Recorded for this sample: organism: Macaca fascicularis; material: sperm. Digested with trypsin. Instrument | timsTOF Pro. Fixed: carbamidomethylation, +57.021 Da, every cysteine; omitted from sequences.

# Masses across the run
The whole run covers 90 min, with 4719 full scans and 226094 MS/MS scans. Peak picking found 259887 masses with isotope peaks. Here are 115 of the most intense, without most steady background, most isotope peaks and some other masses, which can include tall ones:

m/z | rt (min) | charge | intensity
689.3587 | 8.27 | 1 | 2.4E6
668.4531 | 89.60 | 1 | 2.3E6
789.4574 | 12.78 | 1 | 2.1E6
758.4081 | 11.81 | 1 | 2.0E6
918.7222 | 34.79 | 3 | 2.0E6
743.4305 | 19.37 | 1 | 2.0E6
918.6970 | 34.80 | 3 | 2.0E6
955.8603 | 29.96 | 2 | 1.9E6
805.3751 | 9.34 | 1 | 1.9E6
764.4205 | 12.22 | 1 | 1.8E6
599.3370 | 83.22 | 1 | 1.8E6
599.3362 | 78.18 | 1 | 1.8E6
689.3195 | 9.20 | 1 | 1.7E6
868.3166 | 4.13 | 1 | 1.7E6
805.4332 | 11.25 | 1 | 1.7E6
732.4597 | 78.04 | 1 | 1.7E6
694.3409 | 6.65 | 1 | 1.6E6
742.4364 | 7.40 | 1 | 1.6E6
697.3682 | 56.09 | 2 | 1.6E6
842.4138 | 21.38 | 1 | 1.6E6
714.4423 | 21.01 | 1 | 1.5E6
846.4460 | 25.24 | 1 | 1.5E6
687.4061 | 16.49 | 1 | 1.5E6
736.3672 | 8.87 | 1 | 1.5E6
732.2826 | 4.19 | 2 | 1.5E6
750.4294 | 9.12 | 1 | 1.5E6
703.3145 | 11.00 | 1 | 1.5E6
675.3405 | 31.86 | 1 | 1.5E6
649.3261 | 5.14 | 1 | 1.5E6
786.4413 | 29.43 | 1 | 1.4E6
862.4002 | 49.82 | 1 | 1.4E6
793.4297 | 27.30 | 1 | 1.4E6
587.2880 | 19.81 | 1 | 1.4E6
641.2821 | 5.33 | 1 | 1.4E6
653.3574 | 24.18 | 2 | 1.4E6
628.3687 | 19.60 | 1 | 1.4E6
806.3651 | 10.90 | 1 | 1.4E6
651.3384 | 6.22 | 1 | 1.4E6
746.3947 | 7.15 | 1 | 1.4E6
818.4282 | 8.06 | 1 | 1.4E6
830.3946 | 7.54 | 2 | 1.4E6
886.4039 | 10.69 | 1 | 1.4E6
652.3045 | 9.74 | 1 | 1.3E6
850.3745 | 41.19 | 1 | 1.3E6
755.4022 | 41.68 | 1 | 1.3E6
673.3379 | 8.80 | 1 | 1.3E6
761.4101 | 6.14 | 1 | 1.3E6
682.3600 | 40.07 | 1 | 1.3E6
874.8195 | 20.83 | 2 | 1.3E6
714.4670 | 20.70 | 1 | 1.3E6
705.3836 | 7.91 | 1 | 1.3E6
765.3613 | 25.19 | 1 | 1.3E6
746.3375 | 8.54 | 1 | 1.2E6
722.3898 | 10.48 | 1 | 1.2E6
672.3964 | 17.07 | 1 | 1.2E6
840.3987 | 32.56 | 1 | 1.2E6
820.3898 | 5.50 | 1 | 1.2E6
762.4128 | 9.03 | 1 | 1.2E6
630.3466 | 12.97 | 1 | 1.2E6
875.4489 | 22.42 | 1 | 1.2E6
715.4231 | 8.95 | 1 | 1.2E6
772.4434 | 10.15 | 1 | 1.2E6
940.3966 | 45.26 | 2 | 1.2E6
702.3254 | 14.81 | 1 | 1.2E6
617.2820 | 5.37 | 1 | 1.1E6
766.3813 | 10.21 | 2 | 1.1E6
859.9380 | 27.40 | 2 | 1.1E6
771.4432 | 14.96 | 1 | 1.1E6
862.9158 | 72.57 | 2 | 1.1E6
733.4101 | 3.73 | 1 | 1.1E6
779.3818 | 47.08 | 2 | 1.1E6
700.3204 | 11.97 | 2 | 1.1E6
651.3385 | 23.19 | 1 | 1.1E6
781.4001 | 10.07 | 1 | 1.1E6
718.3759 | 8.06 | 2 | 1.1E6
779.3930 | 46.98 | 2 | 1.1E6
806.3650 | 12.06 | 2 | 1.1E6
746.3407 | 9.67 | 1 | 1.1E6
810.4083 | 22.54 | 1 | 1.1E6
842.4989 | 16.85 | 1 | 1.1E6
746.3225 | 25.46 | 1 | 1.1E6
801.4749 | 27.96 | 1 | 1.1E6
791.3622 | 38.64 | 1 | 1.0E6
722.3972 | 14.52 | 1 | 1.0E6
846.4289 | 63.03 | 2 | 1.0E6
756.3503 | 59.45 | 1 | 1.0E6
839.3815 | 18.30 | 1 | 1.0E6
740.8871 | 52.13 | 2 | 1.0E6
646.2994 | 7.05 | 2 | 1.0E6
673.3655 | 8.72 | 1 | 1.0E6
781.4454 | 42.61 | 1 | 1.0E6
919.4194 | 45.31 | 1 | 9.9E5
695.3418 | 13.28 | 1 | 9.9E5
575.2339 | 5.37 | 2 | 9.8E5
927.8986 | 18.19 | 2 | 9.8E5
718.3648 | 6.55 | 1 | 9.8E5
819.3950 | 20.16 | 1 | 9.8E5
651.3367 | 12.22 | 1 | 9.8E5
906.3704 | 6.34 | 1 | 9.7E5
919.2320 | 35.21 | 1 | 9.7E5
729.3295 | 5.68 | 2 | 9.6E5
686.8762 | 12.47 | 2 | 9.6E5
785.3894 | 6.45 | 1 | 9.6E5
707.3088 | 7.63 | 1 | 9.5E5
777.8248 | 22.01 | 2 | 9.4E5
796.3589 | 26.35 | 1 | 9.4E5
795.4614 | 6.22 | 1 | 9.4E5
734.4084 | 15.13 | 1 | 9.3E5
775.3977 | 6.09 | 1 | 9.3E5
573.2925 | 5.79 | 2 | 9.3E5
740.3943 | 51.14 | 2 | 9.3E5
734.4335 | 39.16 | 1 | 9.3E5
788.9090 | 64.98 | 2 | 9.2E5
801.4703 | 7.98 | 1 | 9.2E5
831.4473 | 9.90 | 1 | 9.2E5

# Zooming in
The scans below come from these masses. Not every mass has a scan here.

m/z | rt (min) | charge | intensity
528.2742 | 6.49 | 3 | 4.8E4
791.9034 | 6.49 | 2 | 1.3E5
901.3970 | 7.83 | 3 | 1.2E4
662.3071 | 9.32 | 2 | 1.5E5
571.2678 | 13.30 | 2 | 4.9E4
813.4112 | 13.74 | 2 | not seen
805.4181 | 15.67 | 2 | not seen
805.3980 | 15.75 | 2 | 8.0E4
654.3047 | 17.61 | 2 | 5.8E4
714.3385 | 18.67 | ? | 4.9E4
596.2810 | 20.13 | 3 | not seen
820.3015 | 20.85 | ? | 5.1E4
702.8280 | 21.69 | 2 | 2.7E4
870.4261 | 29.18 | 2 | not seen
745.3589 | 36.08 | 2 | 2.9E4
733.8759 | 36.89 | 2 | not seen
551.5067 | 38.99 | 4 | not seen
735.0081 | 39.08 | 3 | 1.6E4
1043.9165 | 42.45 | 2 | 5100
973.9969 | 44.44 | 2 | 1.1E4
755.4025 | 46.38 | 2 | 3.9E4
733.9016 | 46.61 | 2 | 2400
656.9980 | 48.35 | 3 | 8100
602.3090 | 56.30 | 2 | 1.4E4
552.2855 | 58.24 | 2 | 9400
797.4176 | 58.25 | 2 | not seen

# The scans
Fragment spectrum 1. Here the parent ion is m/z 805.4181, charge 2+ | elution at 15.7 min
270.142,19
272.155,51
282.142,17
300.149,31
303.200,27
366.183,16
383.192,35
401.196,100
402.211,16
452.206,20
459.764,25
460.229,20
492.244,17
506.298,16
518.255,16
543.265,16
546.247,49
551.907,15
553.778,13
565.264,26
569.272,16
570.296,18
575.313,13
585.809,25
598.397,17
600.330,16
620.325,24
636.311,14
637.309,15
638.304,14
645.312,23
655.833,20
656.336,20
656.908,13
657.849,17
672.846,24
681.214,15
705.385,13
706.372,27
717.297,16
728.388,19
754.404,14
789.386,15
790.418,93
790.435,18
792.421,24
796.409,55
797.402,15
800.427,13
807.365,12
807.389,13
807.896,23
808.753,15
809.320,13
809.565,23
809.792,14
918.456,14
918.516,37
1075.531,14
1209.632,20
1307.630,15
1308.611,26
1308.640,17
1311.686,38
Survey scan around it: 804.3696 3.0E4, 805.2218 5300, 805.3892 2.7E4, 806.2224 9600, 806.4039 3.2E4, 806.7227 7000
Top candidate: [Acetyl]-ASVTYQKPTSTTVGK [probable]
Annotation:
m/z 272.155: a3
m/z 282.142: b3-H2O
m/z 300.149: b3
m/z 303.200: y3
m/z 383.192: b4-H2O
m/z 401.196: b4
m/z 459.764: y9++
m/z 492.244: internal VTYQ
m/z 546.247: b5-H2O
m/z 575.313: y6-NH3
m/z 645.312: b12-H2O++
m/z 655.833: y12++
m/z 656.336: y12++ isotope
m/z 705.385: y13++
m/z 790.435: y8
m/z 796.409: precursor-H2O++
m/z 918.516: y9
m/z 1209.632: y11
m/z 1307.630: b12
m/z 1308.640: b12 isotope

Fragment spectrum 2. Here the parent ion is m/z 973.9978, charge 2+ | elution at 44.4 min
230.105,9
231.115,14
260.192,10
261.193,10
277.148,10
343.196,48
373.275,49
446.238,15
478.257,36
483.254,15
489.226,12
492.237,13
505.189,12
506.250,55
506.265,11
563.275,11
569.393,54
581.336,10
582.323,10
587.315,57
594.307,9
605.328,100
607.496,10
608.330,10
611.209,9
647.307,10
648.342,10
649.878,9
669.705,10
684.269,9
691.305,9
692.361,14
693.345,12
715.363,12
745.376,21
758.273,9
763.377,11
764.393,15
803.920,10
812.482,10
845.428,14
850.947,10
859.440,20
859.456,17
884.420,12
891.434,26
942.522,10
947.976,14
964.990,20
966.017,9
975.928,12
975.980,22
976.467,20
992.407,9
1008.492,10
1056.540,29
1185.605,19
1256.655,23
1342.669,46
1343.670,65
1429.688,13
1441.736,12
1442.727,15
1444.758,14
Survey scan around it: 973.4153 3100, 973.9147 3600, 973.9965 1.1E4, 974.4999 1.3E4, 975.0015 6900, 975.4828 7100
Top candidate: TQLYVSAQDEDQPVLLK [confident]
Annotation:
m/z 260.192: y2
m/z 343.196: b3
m/z 373.275: y3
m/z 489.226: b4-NH3
m/z 506.265: b4
m/z 569.393: y5
m/z 587.315: b5-H2O
m/z 605.328: b5
m/z 692.361: b6
m/z 745.376: b7-H2O
m/z 812.482: y7
m/z 850.947: y15-NH3++
m/z 859.456: y15++
m/z 891.434: b8
m/z 964.990: precursor-H2O++
m/z 1056.540: y9
m/z 1342.669: y12
m/z 1343.670: y12 isotope
m/z 1441.736: y13
m/z 1442.727: y13 isotope

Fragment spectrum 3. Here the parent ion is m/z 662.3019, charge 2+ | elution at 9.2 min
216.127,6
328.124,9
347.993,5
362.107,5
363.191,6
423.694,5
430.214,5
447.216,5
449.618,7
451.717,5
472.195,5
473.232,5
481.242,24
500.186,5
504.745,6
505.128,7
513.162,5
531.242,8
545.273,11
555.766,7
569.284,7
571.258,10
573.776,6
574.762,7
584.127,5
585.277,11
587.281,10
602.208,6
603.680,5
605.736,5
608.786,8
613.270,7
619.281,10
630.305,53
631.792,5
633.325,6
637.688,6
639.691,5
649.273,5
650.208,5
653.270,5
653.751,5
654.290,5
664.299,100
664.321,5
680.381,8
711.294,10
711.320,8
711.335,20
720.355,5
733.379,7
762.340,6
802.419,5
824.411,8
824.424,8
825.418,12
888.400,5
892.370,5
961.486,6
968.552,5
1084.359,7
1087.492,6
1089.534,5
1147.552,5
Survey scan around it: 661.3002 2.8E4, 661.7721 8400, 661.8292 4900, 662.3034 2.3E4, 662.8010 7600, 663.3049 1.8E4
Top candidate: SM[Oxidation]GAHLNAYSTR [likely]
Annotation:
m/z 363.191: y3
m/z 472.195: a5
m/z 481.242: y8++
m/z 500.186: b5
m/z 545.273: y10++
m/z 585.277: a6
m/z 613.270: b6
m/z 630.305: precursor-CH4SO++
m/z 711.335: y6
m/z 824.424: y7
m/z 961.486: y8
m/z 1089.534: y10

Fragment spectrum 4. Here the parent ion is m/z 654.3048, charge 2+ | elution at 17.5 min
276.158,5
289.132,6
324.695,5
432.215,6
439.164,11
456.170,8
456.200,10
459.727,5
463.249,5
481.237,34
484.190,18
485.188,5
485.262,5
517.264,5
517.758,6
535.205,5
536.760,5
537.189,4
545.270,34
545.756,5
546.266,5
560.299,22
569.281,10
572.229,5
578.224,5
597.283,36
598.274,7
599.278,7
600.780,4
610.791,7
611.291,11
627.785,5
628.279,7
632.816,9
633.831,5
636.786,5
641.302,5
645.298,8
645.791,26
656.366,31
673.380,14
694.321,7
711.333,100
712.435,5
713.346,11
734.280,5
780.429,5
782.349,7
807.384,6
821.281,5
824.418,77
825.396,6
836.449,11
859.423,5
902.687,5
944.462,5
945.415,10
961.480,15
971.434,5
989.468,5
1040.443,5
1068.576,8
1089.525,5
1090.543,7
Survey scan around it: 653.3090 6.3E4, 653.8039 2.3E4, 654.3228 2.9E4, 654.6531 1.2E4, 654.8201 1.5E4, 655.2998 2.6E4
Top candidate: SMGAHLNAYSTR [confident]
Annotation:
m/z 276.158: y2
m/z 456.200: a5
m/z 481.237: y8++
m/z 484.190: b5
m/z 536.760: y10-NH3++
m/z 545.270: y10++
m/z 569.281: a6
m/z 597.283: b6
m/z 610.791: y11++
m/z 611.291: y11++ isotope
m/z 645.298: precursor-H2O++
m/z 645.791: precursor-NH3++
m/z 694.321: y6-NH3
m/z 711.333: b7
m/z 782.349: b8
m/z 807.384: y7-NH3
m/z 824.418: y7
m/z 944.462: y8-NH3
m/z 945.415: b9
m/z 961.480: y8
m/z 1089.525: y10

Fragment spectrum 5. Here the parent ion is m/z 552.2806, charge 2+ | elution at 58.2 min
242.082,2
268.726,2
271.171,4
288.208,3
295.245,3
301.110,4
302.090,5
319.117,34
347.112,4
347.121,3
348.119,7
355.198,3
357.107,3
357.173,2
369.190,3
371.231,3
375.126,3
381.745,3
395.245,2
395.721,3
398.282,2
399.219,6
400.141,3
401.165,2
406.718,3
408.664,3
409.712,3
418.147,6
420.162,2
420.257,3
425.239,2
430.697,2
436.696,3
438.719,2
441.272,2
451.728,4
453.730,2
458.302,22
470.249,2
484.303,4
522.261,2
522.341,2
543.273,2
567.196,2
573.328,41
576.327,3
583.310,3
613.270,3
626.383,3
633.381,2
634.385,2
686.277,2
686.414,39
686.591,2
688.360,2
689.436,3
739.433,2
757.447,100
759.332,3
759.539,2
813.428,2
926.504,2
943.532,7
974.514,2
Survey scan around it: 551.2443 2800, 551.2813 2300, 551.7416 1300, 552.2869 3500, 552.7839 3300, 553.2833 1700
Top candidate: CWALDGLLR [confident]
Annotation:
m/z 271.171: y2-NH3
m/z 288.208: y2
m/z 319.117: a2
m/z 347.121: b2
m/z 357.173: internal ALDG
m/z 399.219: internal LDGL
m/z 400.141: b3-H2O
m/z 418.147: b3
m/z 441.272: y4-NH3
m/z 458.302: y4
m/z 543.273: precursor-H2O++
m/z 573.328: y5
m/z 686.414: y6
m/z 739.433: y7-H2O
m/z 757.447: y7
m/z 926.504: y8-NH3
m/z 943.532: y8

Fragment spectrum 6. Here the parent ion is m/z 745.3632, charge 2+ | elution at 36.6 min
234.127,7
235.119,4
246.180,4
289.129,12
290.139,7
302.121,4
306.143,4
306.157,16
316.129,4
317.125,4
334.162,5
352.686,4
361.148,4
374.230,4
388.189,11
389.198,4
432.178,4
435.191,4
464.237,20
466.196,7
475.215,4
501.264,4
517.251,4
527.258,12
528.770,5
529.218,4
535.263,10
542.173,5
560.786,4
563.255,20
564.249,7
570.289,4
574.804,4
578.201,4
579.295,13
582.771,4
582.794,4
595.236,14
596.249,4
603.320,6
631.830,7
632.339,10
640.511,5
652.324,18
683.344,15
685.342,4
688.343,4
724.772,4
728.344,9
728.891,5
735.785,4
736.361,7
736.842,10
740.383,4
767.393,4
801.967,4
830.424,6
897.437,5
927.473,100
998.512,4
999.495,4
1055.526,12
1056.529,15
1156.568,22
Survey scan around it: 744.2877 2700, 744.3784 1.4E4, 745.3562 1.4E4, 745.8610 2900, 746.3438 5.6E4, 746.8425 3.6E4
Top candidate: WFTGAPFGVQSHR [confident]
Annotation:
m/z 306.143: internal FTG
m/z 306.157: a2
m/z 435.191: b3
m/z 464.237: y8++
m/z 527.258: y4
m/z 535.263: a5
m/z 563.255: b5
m/z 570.289: y11-NH3++
m/z 652.324: y12++
m/z 683.344: y6
m/z 736.361: precursor-H2O++
m/z 736.842: precursor-NH3++
m/z 830.424: y7
m/z 927.473: y8
m/z 998.512: y9
m/z 1055.526: y10
m/z 1056.529: y10 isotope
m/z 1156.568: y11

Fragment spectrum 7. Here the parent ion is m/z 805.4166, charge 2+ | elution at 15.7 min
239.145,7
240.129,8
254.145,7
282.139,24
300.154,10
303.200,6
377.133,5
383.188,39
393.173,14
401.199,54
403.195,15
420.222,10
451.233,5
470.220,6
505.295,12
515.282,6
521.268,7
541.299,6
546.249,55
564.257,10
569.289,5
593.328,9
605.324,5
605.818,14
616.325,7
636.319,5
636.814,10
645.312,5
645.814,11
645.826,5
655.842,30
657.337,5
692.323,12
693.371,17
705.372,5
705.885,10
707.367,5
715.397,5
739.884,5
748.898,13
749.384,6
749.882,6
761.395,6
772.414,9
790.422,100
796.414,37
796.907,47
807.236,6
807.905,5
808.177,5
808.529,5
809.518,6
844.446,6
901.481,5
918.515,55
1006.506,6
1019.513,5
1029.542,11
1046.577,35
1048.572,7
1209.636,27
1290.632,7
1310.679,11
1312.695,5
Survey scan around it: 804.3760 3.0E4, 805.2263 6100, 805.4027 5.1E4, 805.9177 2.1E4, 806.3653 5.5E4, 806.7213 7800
The same precursor as scan 1 and at about the same time. The peaks in common include scan 1's b3, b4, y3, y8, y9, y11, y12++ and y13++.
Top candidate: [Acetyl]-ASVTYQKPTSTTVGK [confident]
Annotation:
m/z 282.139: b3-H2O
m/z 300.154: b3
m/z 303.200: y3
m/z 383.188: b4-H2O
m/z 393.173: internal TYQ
m/z 401.199: b4
m/z 420.222: internal YQK
m/z 505.295: y5
m/z 515.282: y10-NH3++
m/z 521.268: internal TYQK
m/z 546.249: b5-H2O
m/z 564.257: b5
m/z 605.324: y11++
m/z 645.312: b12-H2O++
m/z 645.814: b12-NH3++
m/z 655.842: y12++
m/z 692.323: b6
m/z 693.371: y7
m/z 705.372: y13++
m/z 739.884: y14-H2O++
m/z 748.898: y14++
m/z 772.414: y8-H2O
m/z 790.422: y8
m/z 796.414: precursor-H2O++
m/z 796.907: precursor-NH3++
m/z 901.481: y9-NH3
m/z 918.515: y9
m/z 1029.542: y10-NH3
m/z 1046.577: y10
m/z 1209.636: y11
m/z 1290.632: b12-NH3
m/z 1310.679: y12

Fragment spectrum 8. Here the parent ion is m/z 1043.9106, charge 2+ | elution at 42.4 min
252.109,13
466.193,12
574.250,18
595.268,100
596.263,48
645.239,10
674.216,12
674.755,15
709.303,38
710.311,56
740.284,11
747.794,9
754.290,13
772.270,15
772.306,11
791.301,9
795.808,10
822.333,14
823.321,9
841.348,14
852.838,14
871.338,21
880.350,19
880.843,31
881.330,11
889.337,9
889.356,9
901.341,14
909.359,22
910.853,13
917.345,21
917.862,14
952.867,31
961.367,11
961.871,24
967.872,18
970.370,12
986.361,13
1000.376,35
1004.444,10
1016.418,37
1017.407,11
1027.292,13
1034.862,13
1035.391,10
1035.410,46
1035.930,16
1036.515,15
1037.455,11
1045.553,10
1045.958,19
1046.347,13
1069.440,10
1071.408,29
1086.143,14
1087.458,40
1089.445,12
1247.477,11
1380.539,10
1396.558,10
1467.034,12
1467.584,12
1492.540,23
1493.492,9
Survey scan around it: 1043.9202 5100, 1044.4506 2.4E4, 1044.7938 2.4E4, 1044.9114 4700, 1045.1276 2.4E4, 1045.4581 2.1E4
Top candidate: DVHNCQYVACMNPTSGSF [confident]
Annotation:
m/z 252.109: internal HN
m/z 466.193: b4
m/z 595.268: y6
m/z 709.303: y7
m/z 754.290: b6
m/z 822.333: y8-H2O
m/z 823.321: y8-NH3
m/z 880.350: b15-H2O++
m/z 880.843: b15-NH3++
m/z 889.356: b15++
m/z 909.359: b16-NH3++
m/z 917.345: b7
m/z 917.862: b16++
m/z 952.867: b17-NH3++
m/z 961.367: b17++
m/z 961.871: b17++ isotope
m/z 1000.376: y9
m/z 1016.418: b8
m/z 1035.410: precursor-NH3++
m/z 1069.440: b9-H2O
m/z 1071.408: y10
m/z 1087.458: b9
m/z 1247.477: b10
m/z 1492.540: b12

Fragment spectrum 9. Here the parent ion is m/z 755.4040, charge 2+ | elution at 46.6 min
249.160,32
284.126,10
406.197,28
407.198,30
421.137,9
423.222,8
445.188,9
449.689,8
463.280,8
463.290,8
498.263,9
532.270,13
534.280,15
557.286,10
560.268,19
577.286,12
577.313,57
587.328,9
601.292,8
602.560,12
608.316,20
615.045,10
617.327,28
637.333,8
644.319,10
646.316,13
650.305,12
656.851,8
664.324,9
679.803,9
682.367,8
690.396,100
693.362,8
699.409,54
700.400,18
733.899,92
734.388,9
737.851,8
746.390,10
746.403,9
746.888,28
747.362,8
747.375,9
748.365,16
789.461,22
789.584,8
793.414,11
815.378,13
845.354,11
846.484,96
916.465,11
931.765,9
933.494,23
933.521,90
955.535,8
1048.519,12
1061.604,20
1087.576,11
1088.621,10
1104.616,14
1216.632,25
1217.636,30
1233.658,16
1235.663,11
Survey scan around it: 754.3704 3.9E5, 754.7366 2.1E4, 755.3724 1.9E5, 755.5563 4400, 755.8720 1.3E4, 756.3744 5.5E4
Top candidate: YLEK[Carbamyl]SGVLDTLTK [probable]
Annotation:
m/z 249.160: a2
m/z 406.197: b3
m/z 560.268: b4-NH3
m/z 577.286: b4
m/z 577.313: y5
m/z 617.327: y11++
m/z 646.316: b5-H2O
m/z 664.324: b5
m/z 690.396: y6
m/z 746.403: precursor-H2O++
m/z 746.888: precursor-NH3++
m/z 789.461: y7
m/z 846.484: y8
m/z 916.465: b8-NH3
m/z 933.494: b8
m/z 933.521: y9
m/z 1048.519: b9
m/z 1104.616: y10
m/z 1216.632: y11-NH3
m/z 1217.636: y11-NH3 isotope
m/z 1233.658: y11

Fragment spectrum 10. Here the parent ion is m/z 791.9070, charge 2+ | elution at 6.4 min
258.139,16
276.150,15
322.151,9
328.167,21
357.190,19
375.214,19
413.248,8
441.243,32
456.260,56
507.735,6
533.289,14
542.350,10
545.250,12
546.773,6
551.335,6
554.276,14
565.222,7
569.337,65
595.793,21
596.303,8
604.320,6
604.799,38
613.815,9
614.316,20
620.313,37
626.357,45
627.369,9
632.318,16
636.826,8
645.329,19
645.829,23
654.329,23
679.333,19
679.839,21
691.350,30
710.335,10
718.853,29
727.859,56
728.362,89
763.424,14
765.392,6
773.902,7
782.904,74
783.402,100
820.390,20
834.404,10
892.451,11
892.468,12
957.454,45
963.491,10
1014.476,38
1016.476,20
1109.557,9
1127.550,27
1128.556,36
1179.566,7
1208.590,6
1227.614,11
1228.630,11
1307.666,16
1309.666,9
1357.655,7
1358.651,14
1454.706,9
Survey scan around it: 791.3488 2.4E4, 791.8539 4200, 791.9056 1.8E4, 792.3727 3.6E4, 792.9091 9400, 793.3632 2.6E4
Top candidate: KPMVLGHEASGTVEK [confident]
Annotation:
m/z 258.139: y2-H2O
m/z 276.150: y2
m/z 328.167: internal PMV
m/z 357.190: b3
m/z 375.214: y3
m/z 456.260: b4
m/z 507.735: y10++
m/z 533.289: y5
m/z 551.335: b5-H2O
m/z 554.276: b11++
m/z 569.337: b5
m/z 595.793: b12-H2O++
m/z 604.799: b12++
m/z 613.815: y12++
m/z 620.313: y6
m/z 626.357: b6
m/z 645.329: b13-H2O++
m/z 645.829: b13-NH3++
m/z 654.329: b13++
m/z 679.333: y13++
m/z 679.839: y13++ isotope
m/z 691.350: y7
m/z 710.335: b14-NH3++
m/z 718.853: b14++
m/z 727.859: y14++
m/z 728.362: y14++ isotope
m/z 763.424: b7
m/z 782.904: precursor-H2O++
m/z 783.402: precursor-NH3++
m/z 820.390: y8
m/z 892.468: b8
m/z 957.454: y9
m/z 963.491: b9
m/z 1014.476: y10
m/z 1109.557: y11-H2O
m/z 1127.550: y11
m/z 1128.556: y11 isotope
m/z 1208.590: b12
m/z 1307.666: b13
m/z 1357.655: y13
m/z 1454.706: y14

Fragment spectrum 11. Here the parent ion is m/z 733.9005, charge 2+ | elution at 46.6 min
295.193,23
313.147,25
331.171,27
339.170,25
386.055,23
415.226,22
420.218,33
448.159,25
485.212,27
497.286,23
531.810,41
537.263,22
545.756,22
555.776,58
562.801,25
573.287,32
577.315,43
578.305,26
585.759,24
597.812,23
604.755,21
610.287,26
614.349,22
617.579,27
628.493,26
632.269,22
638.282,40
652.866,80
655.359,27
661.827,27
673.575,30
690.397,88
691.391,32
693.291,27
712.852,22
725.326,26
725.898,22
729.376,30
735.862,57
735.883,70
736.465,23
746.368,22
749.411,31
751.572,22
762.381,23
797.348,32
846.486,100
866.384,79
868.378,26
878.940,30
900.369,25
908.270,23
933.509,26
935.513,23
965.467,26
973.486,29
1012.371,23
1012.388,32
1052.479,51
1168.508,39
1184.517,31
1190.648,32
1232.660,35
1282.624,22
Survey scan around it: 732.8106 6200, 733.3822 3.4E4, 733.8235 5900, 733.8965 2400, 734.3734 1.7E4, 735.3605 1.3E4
Relative to scan 9, the neutral mass is about 43.01 Da lighter. The peaks in common include scan 9's y5, y6, y8 and y9. Moved by the same mass: that scan's y11 to 1190.648.
Top candidate: YLEKSGVLDTLTK [probable]
Annotation:
m/z 577.315: y5
m/z 690.397: y6
m/z 846.486: y8
m/z 933.509: y9
m/z 1190.648: y11

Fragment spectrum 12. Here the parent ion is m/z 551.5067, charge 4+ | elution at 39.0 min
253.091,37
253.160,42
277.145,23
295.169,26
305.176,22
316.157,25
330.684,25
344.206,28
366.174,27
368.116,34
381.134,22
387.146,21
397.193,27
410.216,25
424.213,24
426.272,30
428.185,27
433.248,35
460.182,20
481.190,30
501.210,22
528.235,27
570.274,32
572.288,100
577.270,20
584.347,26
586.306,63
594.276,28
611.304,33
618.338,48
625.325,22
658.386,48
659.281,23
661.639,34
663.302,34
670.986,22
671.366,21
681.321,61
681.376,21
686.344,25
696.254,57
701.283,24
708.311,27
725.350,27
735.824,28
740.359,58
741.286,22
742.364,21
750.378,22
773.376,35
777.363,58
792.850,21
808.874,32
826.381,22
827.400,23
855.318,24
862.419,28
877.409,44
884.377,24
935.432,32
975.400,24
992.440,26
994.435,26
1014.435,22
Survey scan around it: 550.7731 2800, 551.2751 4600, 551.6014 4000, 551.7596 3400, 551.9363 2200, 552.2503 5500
Top candidate: YLRPSCTGYIDHDISMFK [probable]
Annotation:
m/z 277.145: b2
m/z 433.248: b3
m/z 625.325: y5
m/z 663.302: y11++
m/z 740.359: y6
m/z 777.363: b6
m/z 877.409: y7
m/z 935.432: b8
m/z 975.400: y8-NH3
m/z 992.440: y8

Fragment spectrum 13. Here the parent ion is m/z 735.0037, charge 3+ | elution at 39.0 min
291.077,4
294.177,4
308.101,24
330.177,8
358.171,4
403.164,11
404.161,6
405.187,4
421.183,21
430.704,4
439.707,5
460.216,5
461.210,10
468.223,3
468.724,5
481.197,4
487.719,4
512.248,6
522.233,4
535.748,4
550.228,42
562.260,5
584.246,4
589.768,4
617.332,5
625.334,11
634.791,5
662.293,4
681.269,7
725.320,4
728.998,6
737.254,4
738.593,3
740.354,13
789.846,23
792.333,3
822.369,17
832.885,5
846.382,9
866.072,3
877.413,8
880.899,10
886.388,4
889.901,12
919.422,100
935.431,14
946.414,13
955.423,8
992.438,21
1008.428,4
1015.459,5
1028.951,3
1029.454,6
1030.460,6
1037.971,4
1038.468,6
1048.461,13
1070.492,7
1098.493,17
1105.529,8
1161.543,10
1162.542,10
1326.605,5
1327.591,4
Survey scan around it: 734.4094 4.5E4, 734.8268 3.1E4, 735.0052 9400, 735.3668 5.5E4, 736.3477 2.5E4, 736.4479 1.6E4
Same neutral mass as scan 12, at another charge and at about the same time. Shared peaks include that scan's b8, y5, y6, y7 and y8.
Top candidate: YLRPSCTGYIDHDISMFK [confident]
Annotation:
m/z 294.177: y2
m/z 430.704: b7-H2O++
m/z 439.707: b7++
m/z 468.223: b8++
m/z 481.197: internal IDHD
m/z 487.719: y8-H2O++
m/z 512.248: y4
m/z 617.332: b5
m/z 625.334: y5
m/z 634.791: y10++
m/z 728.998: precursor-H2O+++
m/z 740.354: y6
m/z 789.846: b13++
m/z 846.382: b14++
m/z 877.413: y7
m/z 880.899: b15-H2O++
m/z 889.901: b15++
m/z 935.431: b8
m/z 946.414: b16-H2O++
m/z 955.423: b16++
m/z 992.438: y8
m/z 1028.951: b17++
m/z 1029.454: b17++ isotope
m/z 1070.492: a9
m/z 1098.493: b9
m/z 1105.529: y9
m/z 1326.605: b11

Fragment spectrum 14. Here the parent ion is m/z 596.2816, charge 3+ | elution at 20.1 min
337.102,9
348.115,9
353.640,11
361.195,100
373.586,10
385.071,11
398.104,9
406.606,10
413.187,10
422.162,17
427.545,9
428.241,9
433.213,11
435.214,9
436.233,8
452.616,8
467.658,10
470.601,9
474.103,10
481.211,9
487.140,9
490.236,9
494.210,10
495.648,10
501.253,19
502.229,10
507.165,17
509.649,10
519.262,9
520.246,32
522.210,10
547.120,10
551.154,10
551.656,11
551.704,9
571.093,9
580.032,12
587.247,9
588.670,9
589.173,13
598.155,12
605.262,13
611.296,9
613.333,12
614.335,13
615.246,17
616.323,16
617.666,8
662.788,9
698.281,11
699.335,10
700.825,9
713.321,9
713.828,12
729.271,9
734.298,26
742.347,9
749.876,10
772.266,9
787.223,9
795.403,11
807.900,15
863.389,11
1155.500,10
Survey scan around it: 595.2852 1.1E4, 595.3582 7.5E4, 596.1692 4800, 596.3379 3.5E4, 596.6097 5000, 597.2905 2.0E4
Top candidate: [Gln->pyro-Glu]-QHLASIYEKEEDWR [probable]
Annotation:
m/z 361.195: y2
m/z 433.213: b4
m/z 502.229: b5-H2O
m/z 520.246: b5
m/z 587.247: y4-H2O
m/z 605.262: y4
m/z 713.321: y11++
m/z 713.828: b12++
m/z 734.298: y5

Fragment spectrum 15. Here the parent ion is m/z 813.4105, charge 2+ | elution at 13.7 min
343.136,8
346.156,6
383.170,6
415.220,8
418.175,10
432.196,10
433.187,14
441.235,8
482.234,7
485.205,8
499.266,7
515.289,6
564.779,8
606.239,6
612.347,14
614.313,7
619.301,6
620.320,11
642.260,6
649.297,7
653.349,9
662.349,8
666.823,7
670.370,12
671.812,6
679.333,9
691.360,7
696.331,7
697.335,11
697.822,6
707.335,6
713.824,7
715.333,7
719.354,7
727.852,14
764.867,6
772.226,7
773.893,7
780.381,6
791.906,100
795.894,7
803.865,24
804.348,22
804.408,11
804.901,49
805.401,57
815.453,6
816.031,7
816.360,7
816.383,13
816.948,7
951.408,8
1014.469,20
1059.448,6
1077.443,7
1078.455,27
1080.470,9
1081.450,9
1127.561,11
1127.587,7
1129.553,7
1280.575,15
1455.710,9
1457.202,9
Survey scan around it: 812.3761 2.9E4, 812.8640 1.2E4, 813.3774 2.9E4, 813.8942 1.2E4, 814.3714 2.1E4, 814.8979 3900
Top candidate: K[Carbamyl]PMVLGHEASGTVEK [possible]
Annotation:
m/z 383.170: b3-NH3
m/z 482.234: b4-NH3
m/z 499.266: b4
m/z 612.347: b5
m/z 620.320: y6
m/z 679.333: y13++
m/z 691.360: y7
m/z 719.354: y14-NH3++
m/z 727.852: y14++
m/z 804.408: precursor-H2O++
m/z 804.901: precursor-NH3++
m/z 805.401: precursor-NH3++ isotope
m/z 1014.469: y10
m/z 1127.561: y11

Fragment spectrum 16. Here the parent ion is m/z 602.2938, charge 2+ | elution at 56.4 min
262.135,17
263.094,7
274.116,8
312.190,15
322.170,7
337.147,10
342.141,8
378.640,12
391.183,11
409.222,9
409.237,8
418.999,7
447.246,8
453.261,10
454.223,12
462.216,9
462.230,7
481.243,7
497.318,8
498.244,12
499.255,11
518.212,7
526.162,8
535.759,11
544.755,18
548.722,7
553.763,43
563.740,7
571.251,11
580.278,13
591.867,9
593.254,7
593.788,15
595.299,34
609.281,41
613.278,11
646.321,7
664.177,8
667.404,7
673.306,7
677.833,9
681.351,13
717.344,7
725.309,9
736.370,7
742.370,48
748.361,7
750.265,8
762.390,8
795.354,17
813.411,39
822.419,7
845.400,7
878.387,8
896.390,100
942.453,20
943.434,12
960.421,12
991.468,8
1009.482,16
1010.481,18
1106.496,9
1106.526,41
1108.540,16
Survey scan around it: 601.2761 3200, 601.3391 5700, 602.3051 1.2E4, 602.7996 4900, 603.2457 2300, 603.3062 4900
Top candidate: PPLTADFAEDK [confident]
Annotation:
m/z 262.135: y2
m/z 312.190: internal PLT
m/z 391.183: y3
m/z 409.237: b4
m/z 462.216: y4
m/z 544.755: y10-H2O++
m/z 553.763: y10++
m/z 593.788: precursor-NH3++
m/z 595.299: b6
m/z 609.281: y5
m/z 742.370: b7
m/z 795.354: y7
m/z 813.411: b8
m/z 878.387: y8-H2O
m/z 896.390: y8
m/z 942.453: b9
m/z 991.468: y9-H2O
m/z 1009.482: y9
m/z 1010.481: y9 isotope
m/z 1106.526: y10

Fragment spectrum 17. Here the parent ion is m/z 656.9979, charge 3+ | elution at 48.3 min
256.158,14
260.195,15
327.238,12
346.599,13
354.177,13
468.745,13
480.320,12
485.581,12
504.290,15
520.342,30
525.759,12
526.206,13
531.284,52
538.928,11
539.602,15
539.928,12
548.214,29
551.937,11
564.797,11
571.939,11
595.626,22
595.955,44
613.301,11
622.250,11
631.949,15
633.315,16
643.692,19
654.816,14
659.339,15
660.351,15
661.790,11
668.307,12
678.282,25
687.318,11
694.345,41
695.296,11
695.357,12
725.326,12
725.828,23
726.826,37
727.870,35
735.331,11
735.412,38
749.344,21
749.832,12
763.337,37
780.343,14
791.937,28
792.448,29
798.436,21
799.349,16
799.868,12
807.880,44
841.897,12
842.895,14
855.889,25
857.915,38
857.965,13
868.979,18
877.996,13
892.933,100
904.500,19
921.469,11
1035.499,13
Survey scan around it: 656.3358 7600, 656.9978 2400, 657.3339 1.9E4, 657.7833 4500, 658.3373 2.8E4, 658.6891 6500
Top candidate: ALAVCHGPLDHYDFLIK [confident]
Annotation:
m/z 256.158: b3
m/z 260.195: y2
m/z 520.342: y4
m/z 525.759: y8++
m/z 595.626: y15+++
m/z 595.955: y15+++ isotope
m/z 633.315: y16+++
m/z 659.339: y11++
m/z 725.326: b13++
m/z 727.870: y12++
m/z 798.436: y6
m/z 807.880: y13++
m/z 892.933: y15++

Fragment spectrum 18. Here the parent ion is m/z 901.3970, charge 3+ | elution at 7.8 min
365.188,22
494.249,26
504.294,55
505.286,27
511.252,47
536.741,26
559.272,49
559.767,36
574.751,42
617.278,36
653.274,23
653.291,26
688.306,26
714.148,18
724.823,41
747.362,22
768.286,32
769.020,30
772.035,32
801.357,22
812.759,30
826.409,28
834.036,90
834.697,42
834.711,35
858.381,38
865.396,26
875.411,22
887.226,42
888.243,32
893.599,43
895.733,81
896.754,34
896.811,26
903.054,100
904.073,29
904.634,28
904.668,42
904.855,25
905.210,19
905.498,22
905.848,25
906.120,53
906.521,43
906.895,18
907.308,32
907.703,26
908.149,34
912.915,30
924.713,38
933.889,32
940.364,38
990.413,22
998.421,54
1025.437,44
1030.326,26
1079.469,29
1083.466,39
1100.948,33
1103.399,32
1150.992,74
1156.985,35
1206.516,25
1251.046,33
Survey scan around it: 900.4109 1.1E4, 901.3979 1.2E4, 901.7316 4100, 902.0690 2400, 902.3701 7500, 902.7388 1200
Top candidate: TTAQHNLECQASQDKDQEDLQSR [probable]
Annotation:
m/z 559.767: y9++
m/z 617.278: y10++
m/z 653.291: b6
m/z 724.823: y12++
m/z 747.362: y6
m/z 858.381: y7-NH3
m/z 875.411: y7
m/z 1025.437: y17++
m/z 1150.992: y19++
m/z 1156.985: b20++
m/z 1206.516: y20-NH3++

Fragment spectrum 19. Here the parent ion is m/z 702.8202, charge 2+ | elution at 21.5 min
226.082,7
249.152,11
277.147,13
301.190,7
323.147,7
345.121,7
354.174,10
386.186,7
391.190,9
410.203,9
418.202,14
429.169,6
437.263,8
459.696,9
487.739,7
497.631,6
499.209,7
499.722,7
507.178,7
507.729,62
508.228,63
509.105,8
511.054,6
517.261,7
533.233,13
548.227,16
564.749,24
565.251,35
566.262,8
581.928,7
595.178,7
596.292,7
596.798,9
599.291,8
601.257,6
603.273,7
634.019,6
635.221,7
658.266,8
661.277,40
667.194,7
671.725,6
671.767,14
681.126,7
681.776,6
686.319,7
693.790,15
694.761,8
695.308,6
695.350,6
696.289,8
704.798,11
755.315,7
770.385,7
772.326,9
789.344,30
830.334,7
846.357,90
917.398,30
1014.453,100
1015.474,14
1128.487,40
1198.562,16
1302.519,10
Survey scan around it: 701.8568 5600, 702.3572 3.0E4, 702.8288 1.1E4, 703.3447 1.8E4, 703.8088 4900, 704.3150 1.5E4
Top candidate: LYNPAGQQDQDR [confident]
Annotation:
m/z 354.174: internal PAGQ
m/z 391.190: b3
m/z 418.202: y3
m/z 429.169: internal GQQD
m/z 499.209: y9-NH3++
m/z 507.729: y9++
m/z 508.228: y9++ isotope
m/z 533.233: y4
m/z 564.749: y10++
m/z 661.277: y5
m/z 772.326: y6-NH3
m/z 789.344: y6
m/z 846.357: y7
m/z 917.398: y8
m/z 1014.453: y9
m/z 1128.487: y10

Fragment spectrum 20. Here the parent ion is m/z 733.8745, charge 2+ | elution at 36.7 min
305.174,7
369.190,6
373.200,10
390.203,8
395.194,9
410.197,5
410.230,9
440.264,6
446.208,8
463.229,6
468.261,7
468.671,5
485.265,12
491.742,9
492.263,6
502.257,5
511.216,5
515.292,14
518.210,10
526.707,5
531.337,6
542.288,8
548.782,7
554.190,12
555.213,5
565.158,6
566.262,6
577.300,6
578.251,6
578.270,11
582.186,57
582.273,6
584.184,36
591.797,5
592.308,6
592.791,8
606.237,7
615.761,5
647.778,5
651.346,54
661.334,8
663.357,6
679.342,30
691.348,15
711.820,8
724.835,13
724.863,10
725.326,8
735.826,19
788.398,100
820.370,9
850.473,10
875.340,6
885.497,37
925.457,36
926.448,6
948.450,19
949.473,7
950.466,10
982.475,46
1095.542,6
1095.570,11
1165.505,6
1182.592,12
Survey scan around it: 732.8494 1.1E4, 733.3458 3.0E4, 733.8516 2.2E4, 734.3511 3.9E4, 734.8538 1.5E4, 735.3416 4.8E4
Top candidate: GGAVSLGHPIGMSGAR [confident]
Annotation:
m/z 390.203: y4
m/z 463.229: y9++
m/z 485.265: b6
m/z 491.742: y10++
m/z 542.288: b7
m/z 578.270: y6
m/z 591.797: y12++
m/z 651.346: a8
m/z 661.334: b8-H2O
m/z 679.342: b8
m/z 691.348: y7
m/z 724.863: precursor-H2O++
m/z 788.398: y8
m/z 925.457: y9
m/z 982.475: y10
m/z 1095.570: y11
m/z 1182.592: y12

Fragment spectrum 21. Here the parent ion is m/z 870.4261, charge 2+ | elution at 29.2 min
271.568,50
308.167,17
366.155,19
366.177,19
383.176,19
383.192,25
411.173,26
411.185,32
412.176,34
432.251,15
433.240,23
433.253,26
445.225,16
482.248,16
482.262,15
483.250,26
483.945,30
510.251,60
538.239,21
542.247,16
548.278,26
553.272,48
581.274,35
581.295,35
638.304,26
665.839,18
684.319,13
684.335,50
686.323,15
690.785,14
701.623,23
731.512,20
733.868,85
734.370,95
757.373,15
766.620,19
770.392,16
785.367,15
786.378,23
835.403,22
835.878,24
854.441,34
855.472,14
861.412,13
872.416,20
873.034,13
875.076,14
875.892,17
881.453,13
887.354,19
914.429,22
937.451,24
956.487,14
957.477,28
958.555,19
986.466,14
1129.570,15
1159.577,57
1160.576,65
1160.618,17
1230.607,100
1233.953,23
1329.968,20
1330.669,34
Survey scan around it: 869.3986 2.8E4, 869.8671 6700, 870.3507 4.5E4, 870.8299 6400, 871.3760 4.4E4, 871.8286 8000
Top candidate: AMAHVAGFTVAHDVSAR [confident]
Annotation:
m/z 308.167: internal AHV
m/z 411.185: b4
m/z 432.251: y4
m/z 482.248: a5
m/z 510.251: b5
m/z 581.295: b6
m/z 638.304: b7
m/z 684.335: y6
m/z 733.868: y14++
m/z 734.370: y14++ isotope
m/z 757.373: a8
m/z 785.367: b8
m/z 854.441: y8
m/z 861.412: precursor-H2O++
m/z 1159.577: y11
m/z 1160.576: y11 isotope
m/z 1230.607: y12

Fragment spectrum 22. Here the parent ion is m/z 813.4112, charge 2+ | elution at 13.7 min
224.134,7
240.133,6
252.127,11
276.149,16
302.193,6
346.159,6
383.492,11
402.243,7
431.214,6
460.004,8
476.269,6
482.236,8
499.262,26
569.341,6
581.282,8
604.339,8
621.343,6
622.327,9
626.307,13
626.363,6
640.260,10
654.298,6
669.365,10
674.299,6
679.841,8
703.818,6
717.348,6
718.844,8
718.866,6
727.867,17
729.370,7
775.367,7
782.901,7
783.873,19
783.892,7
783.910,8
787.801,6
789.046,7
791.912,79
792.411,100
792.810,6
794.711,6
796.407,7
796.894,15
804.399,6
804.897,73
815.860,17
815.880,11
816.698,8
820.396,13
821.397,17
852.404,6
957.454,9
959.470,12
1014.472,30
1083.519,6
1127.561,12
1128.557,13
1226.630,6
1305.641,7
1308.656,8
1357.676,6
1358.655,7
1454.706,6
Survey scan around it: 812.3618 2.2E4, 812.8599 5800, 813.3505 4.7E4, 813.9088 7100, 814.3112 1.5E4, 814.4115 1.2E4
Relative to scan 10, the neutral mass is about 43.01 Da heavier. The peaks in common include that scan's y2, y8, y9, y10, y11, y13, y14 and y14++. Shifted by that mass, divided by the ion's charge: that scan's b4 to 499.262, b6 to 669.365, b12++ to 626.307.
Top candidate: K[Carbamyl]PMVLGHEASGTVEK [probable]; [Carbamyl]-KPMVLGHEASGTVEK [unlikely]
The site of the modification is ambiguous.
Annotation, assuming the first:
m/z 276.149: y2
m/z 476.269: y4
m/z 482.236: b4-NH3
m/z 499.262: b4
m/z 626.307: b12++
m/z 669.365: b6
m/z 718.866: y14-H2O++
m/z 727.867: y14++
m/z 804.399: precursor-H2O++
m/z 804.897: precursor-NH3++
m/z 820.396: y8
m/z 957.454: y9
m/z 1014.472: y10
m/z 1127.561: y11
m/z 1128.557: y11 isotope
m/z 1226.630: y12
m/z 1357.676: y13
m/z 1454.706: y14

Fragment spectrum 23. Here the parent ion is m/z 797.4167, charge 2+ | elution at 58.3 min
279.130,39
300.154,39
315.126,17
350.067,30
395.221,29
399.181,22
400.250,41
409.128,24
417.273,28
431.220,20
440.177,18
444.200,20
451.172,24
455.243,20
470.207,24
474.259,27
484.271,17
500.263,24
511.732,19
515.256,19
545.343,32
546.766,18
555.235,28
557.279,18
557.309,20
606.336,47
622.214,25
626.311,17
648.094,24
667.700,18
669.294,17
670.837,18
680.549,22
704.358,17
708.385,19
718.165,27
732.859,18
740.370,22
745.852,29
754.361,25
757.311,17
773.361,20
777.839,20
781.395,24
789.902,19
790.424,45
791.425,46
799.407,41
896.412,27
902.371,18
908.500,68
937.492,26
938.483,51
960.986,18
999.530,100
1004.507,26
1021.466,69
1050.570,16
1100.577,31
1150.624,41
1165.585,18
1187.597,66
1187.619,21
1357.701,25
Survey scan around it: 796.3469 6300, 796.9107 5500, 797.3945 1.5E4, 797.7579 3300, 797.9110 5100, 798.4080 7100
Top candidate: ENSIEILSSTIKPY [likely]
Annotation:
m/z 279.130: y2
m/z 444.200: b4
m/z 555.235: b5-H2O
m/z 669.294: b6-NH3
m/z 708.385: y6
m/z 781.395: b7-H2O
m/z 799.407: b7
m/z 908.500: y8
m/z 1150.624: y10
m/z 1187.619: b11

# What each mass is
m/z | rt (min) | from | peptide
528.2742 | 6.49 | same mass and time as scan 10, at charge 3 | KPMVLGHEASGTVEK
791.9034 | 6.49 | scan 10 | KPMVLGHEASGTVEK
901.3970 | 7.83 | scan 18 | TTAQHNLECQASQDKDQEDLQSR
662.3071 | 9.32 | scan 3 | SM[Oxidation]GAHLNAYSTR (uncertain)
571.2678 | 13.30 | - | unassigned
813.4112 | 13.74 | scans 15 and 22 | K[Carbamyl]PMVLGHEASGTVEK (site uncertain)
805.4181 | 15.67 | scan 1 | [Acetyl]-ASVTYQKPTSTTVGK
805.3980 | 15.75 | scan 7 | [Acetyl]-ASVTYQKPTSTTVGK
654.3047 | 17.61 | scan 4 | SMGAHLNAYSTR
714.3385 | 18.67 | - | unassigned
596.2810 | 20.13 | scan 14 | [Gln->pyro-Glu]-QHLASIYEKEEDWR
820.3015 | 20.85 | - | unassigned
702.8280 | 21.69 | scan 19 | LYNPAGQQDQDR
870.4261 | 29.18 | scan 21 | AMAHVAGFTVAHDVSAR
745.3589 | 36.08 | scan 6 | WFTGAPFGVQSHR
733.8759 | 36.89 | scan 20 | GGAVSLGHPIGMSGAR
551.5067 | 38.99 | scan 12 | YLRPSCTGYIDHDISMFK
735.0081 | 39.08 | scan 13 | YLRPSCTGYIDHDISMFK
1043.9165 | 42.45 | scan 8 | DVHNCQYVACMNPTSGSF
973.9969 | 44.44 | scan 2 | TQLYVSAQDEDQPVLLK
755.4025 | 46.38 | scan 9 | YLEK[Carbamyl]SGVLDTLTK
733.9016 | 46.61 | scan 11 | YLEKSGVLDTLTK
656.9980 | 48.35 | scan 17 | ALAVCHGPLDHYDFLIK
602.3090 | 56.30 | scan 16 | PPLTADFAEDK
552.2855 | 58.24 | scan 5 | CWALDGLLR
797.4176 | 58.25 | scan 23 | ENSIEILSSTIKPY (uncertain)